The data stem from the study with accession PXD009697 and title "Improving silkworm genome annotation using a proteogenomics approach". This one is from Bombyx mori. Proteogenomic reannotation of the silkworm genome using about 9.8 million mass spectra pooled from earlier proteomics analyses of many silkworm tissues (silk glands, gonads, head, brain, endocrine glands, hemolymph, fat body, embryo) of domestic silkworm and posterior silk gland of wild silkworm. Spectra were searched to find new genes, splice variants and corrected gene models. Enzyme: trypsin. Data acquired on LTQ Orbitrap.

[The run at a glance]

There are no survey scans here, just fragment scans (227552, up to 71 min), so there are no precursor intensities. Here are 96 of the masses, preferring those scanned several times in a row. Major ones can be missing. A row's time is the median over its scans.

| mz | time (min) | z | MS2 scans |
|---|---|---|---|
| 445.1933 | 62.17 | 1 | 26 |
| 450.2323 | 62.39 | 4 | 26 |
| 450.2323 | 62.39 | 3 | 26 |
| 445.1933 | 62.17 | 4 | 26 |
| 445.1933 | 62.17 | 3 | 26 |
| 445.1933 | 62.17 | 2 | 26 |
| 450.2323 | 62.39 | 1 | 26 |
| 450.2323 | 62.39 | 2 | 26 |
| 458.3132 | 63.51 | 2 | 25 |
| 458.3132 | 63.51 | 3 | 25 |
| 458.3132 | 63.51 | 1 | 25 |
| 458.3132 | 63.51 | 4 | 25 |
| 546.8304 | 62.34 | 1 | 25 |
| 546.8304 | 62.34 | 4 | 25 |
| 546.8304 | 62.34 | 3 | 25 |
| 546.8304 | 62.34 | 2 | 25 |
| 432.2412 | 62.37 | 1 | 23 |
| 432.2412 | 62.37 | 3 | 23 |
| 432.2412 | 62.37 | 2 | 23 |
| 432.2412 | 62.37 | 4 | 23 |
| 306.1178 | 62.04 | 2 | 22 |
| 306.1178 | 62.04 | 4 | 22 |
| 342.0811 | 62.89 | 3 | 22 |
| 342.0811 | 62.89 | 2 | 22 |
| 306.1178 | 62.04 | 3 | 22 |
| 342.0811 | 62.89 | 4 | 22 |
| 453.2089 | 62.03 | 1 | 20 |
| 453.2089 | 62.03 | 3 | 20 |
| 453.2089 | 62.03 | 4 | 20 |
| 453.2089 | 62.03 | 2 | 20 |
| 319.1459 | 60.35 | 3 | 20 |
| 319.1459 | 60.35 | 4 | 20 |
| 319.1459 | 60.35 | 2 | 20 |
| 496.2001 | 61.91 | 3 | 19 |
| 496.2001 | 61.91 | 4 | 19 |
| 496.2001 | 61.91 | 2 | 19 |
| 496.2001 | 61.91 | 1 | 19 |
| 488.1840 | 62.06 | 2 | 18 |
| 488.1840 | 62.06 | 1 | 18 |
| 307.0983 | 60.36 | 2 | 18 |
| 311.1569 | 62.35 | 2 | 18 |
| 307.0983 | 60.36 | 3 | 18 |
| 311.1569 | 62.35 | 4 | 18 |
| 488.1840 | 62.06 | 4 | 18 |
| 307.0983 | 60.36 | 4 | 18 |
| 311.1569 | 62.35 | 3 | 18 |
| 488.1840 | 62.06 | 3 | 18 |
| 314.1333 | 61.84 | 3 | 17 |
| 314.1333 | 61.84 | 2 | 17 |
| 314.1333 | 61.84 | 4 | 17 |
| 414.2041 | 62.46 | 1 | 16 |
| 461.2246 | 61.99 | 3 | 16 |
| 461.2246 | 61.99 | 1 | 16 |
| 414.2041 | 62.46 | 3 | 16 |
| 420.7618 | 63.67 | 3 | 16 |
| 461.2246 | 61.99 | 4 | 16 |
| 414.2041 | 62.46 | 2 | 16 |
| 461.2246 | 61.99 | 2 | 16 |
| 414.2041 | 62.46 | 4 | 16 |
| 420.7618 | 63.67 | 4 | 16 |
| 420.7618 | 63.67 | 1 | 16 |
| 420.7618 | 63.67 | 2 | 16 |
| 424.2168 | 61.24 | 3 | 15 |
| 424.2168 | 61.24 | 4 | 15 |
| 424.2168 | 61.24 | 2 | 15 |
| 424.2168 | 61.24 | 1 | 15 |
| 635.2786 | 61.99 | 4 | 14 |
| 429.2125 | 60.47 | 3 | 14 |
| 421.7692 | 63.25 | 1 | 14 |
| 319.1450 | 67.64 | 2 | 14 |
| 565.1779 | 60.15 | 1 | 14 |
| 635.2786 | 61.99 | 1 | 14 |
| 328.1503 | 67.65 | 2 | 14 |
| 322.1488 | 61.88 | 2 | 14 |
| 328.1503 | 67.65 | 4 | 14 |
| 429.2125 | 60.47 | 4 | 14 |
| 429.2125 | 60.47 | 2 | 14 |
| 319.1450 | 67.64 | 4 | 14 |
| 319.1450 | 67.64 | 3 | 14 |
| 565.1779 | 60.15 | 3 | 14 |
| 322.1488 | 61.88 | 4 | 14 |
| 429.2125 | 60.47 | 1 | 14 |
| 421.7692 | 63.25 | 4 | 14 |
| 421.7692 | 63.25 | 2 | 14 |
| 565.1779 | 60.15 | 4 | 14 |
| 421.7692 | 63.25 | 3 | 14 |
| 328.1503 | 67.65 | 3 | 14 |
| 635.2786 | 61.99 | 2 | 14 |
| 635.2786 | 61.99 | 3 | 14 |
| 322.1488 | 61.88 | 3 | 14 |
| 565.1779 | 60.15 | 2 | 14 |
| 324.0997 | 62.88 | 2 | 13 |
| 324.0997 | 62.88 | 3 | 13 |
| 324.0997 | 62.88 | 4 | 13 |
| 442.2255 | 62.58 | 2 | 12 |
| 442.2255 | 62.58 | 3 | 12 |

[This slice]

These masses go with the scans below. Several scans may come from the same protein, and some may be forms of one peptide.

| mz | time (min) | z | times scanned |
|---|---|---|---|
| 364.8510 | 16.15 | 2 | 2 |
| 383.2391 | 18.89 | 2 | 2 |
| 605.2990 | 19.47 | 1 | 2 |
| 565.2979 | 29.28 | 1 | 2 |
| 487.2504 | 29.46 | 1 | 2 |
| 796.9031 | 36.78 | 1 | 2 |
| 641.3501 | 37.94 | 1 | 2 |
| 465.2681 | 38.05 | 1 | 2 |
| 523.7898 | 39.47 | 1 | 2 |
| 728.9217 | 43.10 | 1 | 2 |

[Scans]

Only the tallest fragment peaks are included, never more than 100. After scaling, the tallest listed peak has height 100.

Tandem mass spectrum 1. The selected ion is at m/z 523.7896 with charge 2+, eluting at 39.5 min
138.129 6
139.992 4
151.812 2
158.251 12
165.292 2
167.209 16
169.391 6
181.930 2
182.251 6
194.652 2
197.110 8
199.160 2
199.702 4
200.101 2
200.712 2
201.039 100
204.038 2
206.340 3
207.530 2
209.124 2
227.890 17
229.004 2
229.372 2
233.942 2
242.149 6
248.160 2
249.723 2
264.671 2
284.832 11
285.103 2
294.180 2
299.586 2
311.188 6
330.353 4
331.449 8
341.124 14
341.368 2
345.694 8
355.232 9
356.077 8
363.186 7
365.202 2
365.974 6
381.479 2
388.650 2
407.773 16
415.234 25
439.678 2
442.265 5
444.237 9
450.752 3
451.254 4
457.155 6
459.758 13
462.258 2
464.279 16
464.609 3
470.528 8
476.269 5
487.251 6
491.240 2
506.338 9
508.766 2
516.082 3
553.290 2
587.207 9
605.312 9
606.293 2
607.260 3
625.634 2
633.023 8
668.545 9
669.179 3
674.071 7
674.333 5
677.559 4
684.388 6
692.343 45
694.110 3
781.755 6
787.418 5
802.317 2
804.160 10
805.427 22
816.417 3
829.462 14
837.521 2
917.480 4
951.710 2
Marked peaks: 248.160 is y2 +TK, 363.186 is y3 +D, 476.269 is y4 +L, 605.312 is y5 +E, 692.343 is y6 +S, 805.427 is y7 +L, 459.758 is y8++ +I, 242.149 is b3 +GAI, 355.232 is b4 +L, 442.265 is b5 +S, 684.388 is b7 +EL, 674.333 is y6-H2O, 787.418 is y7-H2O, 450.752 is y8-H2O++, 553.290 is b6-H2O
Match: GAILSELDTK [99%]
Protein: Vesicle-trafficking protein SEC22b-B (A0A8R2AJT8)

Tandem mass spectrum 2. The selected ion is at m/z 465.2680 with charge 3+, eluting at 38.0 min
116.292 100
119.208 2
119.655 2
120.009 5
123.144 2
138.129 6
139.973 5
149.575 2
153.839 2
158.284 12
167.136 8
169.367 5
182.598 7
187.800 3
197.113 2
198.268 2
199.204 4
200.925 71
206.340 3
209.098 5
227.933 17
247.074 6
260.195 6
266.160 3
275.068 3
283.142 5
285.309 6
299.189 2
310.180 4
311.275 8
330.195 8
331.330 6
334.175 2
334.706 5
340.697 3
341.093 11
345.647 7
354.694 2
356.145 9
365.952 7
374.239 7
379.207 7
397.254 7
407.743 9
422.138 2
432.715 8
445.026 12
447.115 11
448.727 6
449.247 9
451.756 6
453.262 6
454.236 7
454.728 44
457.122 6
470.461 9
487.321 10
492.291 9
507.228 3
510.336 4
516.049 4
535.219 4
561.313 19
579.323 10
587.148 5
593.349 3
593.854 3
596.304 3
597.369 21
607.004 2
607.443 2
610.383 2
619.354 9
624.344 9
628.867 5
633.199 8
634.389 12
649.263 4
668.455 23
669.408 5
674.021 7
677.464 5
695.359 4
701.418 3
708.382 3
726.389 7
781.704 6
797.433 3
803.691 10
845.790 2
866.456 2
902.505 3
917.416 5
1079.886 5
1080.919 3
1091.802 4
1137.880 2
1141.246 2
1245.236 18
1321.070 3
Marked peaks: 397.254 is y3 +LHK, 510.336 is y4 +L, 597.369 is y5 +S, 299.189 is y5++, 334.706 is y6++ +A, 902.505 is y8 +SF, 451.756 is y8++, 593.349 is y11++ +GIL, 628.867 is y12++ +A, 379.207 is b4, 492.291 is b5 +L, 579.323 is b6 +S, 726.389 is b7 +F, 797.433 is b8 +A, 624.344 is b12++, 266.160 is y2-H2O, 561.313 is b6-H2O, 708.382 is b7-H2O, 354.694 is b7-H2O++, 866.456 is b9-H2O, 593.854 is y11++ M+1
Match: HAGILSFASLLHK [99%]
Protein: Vitellogenin domain-containing protein (A0A8R2AMY0)

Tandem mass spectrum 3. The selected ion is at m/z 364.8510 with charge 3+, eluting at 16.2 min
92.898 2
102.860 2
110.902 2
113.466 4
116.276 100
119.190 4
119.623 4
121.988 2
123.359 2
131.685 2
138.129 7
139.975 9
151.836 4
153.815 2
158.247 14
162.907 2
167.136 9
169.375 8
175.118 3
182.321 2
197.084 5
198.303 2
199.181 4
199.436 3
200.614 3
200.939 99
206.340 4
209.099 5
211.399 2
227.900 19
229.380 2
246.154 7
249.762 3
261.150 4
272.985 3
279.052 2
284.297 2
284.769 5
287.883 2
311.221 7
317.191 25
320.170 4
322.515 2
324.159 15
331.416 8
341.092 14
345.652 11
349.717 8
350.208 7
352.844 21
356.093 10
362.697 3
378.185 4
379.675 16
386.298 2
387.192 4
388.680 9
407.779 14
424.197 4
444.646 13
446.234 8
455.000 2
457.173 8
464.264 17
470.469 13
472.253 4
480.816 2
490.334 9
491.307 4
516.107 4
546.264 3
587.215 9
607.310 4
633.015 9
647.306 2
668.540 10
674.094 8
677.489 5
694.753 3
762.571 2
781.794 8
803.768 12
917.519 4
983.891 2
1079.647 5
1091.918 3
Marked peaks: 175.118 is y1 +R, 246.154 is y2 +A, 317.191 is y3 +A, 446.234 is y4 +E, 387.192 is y7++ +PET, 320.170 is b2 +YR, 546.264 is b4 +PE, 647.306 is b5 +T, 324.159 is b5++, 388.680 is b6++ +E, 424.197 is b7++ +A, 378.185 is y7-H2O++, 379.675 is b6-H2O++
Match: YRPETEAAR [90%]
Protein: 60S ribosomal protein L7a (RpL7A, Q5UAT3)

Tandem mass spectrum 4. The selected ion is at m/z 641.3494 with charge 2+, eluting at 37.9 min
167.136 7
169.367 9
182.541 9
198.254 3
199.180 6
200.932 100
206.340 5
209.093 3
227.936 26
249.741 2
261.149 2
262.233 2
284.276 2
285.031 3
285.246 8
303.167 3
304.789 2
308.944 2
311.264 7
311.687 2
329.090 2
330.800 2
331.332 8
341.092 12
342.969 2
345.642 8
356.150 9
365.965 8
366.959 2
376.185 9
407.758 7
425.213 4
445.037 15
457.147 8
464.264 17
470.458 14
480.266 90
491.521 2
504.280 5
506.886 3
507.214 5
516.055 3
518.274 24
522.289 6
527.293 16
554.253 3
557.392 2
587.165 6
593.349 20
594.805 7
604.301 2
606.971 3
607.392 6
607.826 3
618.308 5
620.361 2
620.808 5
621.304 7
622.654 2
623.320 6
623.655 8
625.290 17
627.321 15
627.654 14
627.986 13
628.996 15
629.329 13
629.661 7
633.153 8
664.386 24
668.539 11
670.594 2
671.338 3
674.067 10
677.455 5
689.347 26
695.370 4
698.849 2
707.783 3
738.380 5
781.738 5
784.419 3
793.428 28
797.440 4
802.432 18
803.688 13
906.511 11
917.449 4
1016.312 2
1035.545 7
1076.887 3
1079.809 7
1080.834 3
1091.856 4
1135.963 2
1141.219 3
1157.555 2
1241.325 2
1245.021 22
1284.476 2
Marked peaks: 480.266 is y4, 593.349 is y5 +L, 664.386 is y6 +A, 793.428 is y7 +E, 906.511 is y8 +L, 527.293 is y9++ +F, 376.185 is b3 +N[Deamidated]IF, 618.308 is b5 +LE, 689.347 is b6 +A, 802.432 is b7 +L, 671.338 is b6-H2O, 784.419 is b7-H2O
Match: N[Deamidated]IFLEALPHAR [99%]
Protein: Vitellogenin domain-containing protein (A0A8R2AMY0)

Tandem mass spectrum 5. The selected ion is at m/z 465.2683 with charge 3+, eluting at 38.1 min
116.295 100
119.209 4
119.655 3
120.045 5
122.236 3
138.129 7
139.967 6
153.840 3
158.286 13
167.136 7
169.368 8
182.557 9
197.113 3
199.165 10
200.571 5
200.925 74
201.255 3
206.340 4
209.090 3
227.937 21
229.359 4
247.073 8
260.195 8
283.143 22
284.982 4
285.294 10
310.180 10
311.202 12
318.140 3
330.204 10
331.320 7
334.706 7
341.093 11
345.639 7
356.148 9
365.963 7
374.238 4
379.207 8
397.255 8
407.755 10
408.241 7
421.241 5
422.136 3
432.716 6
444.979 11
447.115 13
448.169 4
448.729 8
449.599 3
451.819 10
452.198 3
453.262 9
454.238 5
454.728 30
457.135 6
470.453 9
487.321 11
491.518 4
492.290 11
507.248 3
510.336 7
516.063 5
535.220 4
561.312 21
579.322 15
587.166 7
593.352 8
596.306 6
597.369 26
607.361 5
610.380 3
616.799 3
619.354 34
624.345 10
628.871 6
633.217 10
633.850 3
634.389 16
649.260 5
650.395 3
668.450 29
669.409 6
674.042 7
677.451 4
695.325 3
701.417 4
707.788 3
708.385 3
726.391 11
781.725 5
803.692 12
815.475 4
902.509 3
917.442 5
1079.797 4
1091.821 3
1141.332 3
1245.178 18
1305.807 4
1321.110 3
The same precursor as scan 2 and at about the same time. The peaks in common include that scan's b12++, y3, y4, y5, y6++, y8, y11++ and y12++.
Marked peaks: 397.255 is y3 +LHK, 510.336 is y4 +L, 597.369 is y5 +S, 334.706 is y6++ +A, 815.475 is y7 +F, 408.241 is y7++, 902.509 is y8 +S, 593.352 is y11++ +GIL, 628.871 is y12++ +A, 379.207 is b4, 492.290 is b5 +L, 579.322 is b6 +S, 726.391 is b7 +F, 624.345 is b12++, 650.395 is y6-H2O, 561.312 is b6-H2O, 708.385 is b7-H2O
Match: HAGILSFASLLHK [98%]
Protein: Vitellogenin domain-containing protein (A0A8R2AMY0)

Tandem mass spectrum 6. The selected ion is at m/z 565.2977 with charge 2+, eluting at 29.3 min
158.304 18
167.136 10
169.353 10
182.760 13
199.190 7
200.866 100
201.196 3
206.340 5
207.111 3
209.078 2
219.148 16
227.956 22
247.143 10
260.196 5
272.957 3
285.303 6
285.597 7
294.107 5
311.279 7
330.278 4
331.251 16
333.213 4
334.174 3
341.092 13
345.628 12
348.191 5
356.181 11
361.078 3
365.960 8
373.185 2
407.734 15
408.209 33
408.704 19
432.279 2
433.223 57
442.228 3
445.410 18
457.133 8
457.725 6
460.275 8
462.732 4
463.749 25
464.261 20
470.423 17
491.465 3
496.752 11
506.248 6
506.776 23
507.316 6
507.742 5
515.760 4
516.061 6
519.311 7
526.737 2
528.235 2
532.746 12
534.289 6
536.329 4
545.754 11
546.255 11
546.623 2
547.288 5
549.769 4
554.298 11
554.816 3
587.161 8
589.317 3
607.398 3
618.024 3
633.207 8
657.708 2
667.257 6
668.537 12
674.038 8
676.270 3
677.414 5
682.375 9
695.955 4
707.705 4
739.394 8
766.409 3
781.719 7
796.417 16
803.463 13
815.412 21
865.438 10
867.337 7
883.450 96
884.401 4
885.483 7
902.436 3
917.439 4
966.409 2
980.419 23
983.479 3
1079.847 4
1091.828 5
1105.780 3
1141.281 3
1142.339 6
Marked peaks: 333.213 is y3 +SVK, 432.279 is y4 +V, 519.311 is y5 +S, 682.375 is y6 +Y, 739.394 is y7 +G, 796.417 is y8 +G, 883.450 is y9 +S, 442.228 is y9++, 515.760 is y10++ +F, 247.143 is b2 +VF, 334.174 is b3 +S, 983.479 is b10, 865.438 is y9-H2O, 433.223 is y9-H2O++, 373.185 is b4-H2O, 219.148 is a2
Match: VFSGGYSVSVK [99%]
Protein: Vitellogenin domain-containing protein (A0A8R2AMY0)

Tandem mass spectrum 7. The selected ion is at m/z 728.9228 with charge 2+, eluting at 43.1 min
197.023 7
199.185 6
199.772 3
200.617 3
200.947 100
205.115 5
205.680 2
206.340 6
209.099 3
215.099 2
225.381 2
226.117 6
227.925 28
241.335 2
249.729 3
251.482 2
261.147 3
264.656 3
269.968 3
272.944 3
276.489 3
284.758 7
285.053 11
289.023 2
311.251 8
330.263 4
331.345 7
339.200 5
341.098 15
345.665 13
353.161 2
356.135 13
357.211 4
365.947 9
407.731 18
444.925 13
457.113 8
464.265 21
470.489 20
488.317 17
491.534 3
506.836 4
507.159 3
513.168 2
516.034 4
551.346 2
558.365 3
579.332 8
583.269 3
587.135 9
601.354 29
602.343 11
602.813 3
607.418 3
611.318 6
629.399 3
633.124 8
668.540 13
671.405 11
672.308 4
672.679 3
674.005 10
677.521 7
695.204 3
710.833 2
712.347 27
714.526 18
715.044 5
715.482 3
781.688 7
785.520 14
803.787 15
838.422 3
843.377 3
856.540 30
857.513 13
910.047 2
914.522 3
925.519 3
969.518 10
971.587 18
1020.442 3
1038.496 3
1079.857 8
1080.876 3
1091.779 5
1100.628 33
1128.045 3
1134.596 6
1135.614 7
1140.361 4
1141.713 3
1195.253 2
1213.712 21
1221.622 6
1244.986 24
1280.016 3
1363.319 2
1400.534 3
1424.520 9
Marked peaks: 488.317 is y4, 785.520 is y7 +ALL, 971.587 is y9 +DA, 1100.628 is y10 +E, 1213.712 is y11 +I, 671.405 is y12++ +K, 357.211 is b3 +DKI, 672.308 is b6 +EDA, 969.518 is b9 +ALL, 226.117 is b2-H2O, 339.200 is b3-H2O, 583.269 is b5-H2O, 838.422 is b8-H2O
Match: DKIEDAALLSLIR [99%]
Protein: Vitellogenin domain-containing protein (A0A8R2AMY0)

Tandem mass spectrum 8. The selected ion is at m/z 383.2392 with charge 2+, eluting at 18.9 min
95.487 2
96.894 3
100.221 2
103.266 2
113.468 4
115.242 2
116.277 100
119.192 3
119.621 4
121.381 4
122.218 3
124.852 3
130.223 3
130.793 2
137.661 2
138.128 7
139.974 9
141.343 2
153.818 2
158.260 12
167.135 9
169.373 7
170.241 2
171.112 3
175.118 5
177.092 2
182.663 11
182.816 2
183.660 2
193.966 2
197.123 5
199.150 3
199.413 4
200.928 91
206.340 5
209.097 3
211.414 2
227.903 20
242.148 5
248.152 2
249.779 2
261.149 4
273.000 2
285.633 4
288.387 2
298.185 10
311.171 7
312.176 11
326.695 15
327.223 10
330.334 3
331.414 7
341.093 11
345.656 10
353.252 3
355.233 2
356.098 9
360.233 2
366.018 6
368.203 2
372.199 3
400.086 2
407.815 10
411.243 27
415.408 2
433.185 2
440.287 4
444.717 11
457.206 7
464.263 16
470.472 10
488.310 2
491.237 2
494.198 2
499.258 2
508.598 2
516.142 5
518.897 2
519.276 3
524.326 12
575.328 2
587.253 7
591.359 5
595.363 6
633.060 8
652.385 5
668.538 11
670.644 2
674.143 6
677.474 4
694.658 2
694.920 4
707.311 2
Marked peaks: 175.118 is y1 +R, 312.176 is y2 +H, 411.243 is y3 +V, 524.326 is y4 +L, 595.363 is y5 +A, 298.185 is y5++, 652.385 is y6 +G, 326.695 is y6++, 171.112 is b2 +LG, 242.148 is b3 +A, 355.233 is b4 +L, 591.359 is b6 +VH
Match: LGALVHR [98%]
Protein: 60S ribosomal protein L7a (RpL7A, Q5UAT3)

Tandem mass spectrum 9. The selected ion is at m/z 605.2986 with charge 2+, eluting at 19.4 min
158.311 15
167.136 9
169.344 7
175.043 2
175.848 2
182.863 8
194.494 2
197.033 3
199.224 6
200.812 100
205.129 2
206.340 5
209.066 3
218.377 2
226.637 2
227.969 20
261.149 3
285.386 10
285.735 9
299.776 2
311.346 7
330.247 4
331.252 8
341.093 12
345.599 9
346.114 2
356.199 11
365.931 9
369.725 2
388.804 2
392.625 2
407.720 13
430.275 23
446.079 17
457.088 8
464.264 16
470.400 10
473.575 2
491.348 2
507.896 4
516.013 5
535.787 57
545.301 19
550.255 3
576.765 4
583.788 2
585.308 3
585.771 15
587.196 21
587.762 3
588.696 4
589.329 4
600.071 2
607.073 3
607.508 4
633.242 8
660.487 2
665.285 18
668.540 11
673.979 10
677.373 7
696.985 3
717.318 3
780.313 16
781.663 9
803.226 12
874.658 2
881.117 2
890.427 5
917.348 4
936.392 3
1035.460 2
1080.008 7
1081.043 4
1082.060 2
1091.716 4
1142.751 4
Marked peaks: 430.275 is y4, 545.301 is y5 +D, 890.427 is y8 +TED, 550.255 is b4, 665.285 is b5 +D, 780.313 is b6 +D, 936.392 is b8 +GV, 1035.460 is b9 +V
Match: YRTEDDGVVR [90%]
Protein: Vitellogenin domain-containing protein (A0A8R2AMY0)

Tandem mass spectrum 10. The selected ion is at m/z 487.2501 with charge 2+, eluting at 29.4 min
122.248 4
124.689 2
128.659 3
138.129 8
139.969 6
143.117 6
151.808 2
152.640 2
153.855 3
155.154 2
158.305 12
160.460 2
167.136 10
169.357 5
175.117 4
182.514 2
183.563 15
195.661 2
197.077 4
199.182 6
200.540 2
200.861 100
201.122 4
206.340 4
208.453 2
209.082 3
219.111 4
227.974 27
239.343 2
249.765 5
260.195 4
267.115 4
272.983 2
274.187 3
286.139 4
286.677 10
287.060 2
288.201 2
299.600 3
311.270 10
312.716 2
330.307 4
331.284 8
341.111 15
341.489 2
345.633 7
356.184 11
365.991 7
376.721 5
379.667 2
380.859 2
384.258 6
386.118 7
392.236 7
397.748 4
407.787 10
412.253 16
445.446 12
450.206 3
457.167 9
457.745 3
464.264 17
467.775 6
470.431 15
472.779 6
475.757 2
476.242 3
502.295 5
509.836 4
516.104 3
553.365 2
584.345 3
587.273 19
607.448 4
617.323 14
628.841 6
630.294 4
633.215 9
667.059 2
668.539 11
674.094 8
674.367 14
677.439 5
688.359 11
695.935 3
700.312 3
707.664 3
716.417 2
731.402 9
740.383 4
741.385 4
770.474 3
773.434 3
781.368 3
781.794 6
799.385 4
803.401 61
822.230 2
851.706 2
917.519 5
Marked peaks: 175.117 is y1 +R, 274.187 is y2 +V, 502.295 is y4 +N[Deamidated]I, 617.323 is y5 +D, 688.359 is y6 +A, 286.139 is b3 +GID, 700.312 is b7, 799.385 is b8 +V, 781.368 is b8-H2O, 143.117 is a2
Match: GIDADN[Deamidated]IVR [65%] or anything else [35%]
Protein: Vitellogenin domain-containing protein (A0A8R2AMY0), if the peptide is right

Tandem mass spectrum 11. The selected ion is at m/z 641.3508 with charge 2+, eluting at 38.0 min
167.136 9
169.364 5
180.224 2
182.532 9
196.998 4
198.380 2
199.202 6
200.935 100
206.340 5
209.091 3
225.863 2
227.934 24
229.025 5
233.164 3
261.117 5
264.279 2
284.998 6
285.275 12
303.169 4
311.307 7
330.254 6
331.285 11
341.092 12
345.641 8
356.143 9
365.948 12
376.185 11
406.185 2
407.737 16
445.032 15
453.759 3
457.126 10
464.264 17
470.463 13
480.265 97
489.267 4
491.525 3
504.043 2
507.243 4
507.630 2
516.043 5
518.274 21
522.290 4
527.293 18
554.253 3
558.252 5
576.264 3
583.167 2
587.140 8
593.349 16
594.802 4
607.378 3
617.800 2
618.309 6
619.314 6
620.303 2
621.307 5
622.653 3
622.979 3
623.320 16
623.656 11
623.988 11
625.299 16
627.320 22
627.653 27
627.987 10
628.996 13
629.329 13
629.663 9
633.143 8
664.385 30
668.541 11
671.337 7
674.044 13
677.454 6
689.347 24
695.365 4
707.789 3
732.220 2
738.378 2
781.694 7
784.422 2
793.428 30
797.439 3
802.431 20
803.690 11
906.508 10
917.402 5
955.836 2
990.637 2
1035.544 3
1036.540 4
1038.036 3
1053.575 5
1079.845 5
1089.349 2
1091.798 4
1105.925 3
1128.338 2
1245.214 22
Same precursor as scan 4 and at about the same time. Recurring here: that scan's b6, b7, y4, y5, y6, y7, y8 and y9++.
Marked peaks: 480.265 is y4, 593.349 is y5 +L, 664.385 is y6 +A, 793.428 is y7 +E, 906.508 is y8 +L, 453.759 is y8++, 1053.575 is y9 +F, 527.293 is y9++, 376.185 is b3 +N[Deamidated]IF, 489.267 is b4 +L, 618.309 is b5 +E, 689.347 is b6 +A, 802.431 is b7 +L, 1036.540 is b9 +PH, 671.337 is b6-H2O, 784.422 is b7-H2O
Match: N[Deamidated]IFLEALPHAR [99%]
Protein: Vitellogenin domain-containing protein (A0A8R2AMY0)

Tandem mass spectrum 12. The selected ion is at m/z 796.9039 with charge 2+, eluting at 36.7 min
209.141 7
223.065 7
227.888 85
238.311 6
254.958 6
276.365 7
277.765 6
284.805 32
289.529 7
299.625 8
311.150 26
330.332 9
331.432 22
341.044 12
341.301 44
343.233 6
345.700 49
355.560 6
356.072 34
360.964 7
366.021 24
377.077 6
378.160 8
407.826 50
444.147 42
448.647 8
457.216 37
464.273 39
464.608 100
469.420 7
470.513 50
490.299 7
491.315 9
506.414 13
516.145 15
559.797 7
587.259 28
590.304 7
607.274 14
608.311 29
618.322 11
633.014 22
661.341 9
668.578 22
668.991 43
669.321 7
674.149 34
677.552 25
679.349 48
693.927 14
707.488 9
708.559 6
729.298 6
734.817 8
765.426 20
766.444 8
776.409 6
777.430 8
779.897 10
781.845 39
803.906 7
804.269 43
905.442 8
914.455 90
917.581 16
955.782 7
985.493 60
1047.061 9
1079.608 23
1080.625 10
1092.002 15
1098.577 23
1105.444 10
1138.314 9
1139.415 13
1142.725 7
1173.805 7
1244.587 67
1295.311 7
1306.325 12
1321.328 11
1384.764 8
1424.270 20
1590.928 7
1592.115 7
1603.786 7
Marked peaks: 914.455 is y8, 985.493 is y9 +A, 1098.577 is y10 +L, 618.322 is y11++ +H, 608.311 is b7, 679.349 is b8 +A, 776.409 is b9 +P, 905.442 is b10 +Q[Deamidated], 590.304 is b7-H2O, 661.341 is b8-H2O
Match: AGAASHLAPQ[Deamidated]LGDVQ[Deamidated]R [75%] or anything else [25%]
Protein: Vesicle-trafficking protein SEC22b-B (A0A8R2AJT8), if the peptide is right

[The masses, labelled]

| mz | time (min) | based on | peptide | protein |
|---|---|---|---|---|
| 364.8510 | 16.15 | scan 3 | YRPETEAAR | RpL7A |
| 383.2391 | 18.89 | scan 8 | LGALVHR | RpL7A |
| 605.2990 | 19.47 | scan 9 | YRTEDDGVVR | Vitellogenin domain-containing protein (A0A8R2AMY0) |
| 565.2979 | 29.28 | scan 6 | VFSGGYSVSVK | Vitellogenin domain-containing protein (A0A8R2AMY0) |
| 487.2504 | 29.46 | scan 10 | GIDADN[Deamidated]IVR (uncertain) | Vitellogenin domain-containing protein (A0A8R2AMY0), if the peptide is right |
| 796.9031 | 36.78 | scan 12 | AGAASHLAPQ[Deamidated]LGDVQ[Deamidated]R (uncertain) | Vesicle-trafficking protein SEC22b-B (A0A8R2AJT8), if the peptide is right |
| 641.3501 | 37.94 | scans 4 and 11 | N[Deamidated]IFLEALPHAR | Vitellogenin domain-containing protein (A0A8R2AMY0) |
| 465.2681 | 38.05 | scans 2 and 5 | HAGILSFASLLHK | Vitellogenin domain-containing protein (A0A8R2AMY0) |
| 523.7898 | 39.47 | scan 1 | GAILSELDTK | Vesicle-trafficking protein SEC22b-B (A0A8R2AJT8) |
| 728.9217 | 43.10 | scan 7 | DKIEDAALLSLIR | Vitellogenin domain-containing protein (A0A8R2AMY0) |

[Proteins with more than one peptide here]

- Scans 2, 4, 5, 6, 7, 9 and 11: 5 peptides of Vitellogenin domain-containing protein (A0A8R2AMY0). These scans cover residues 346-356, 373-385, 418-430, 977-986 and 1248-1258 of its 1326 residues. Scan 10 may belong here too.
- Scans 3 and 8: 2 peptides of 60S ribosomal protein L7a (RpL7A, Q5UAT3). These scans cover residues 104-112 and 192-198 of its 268 residues.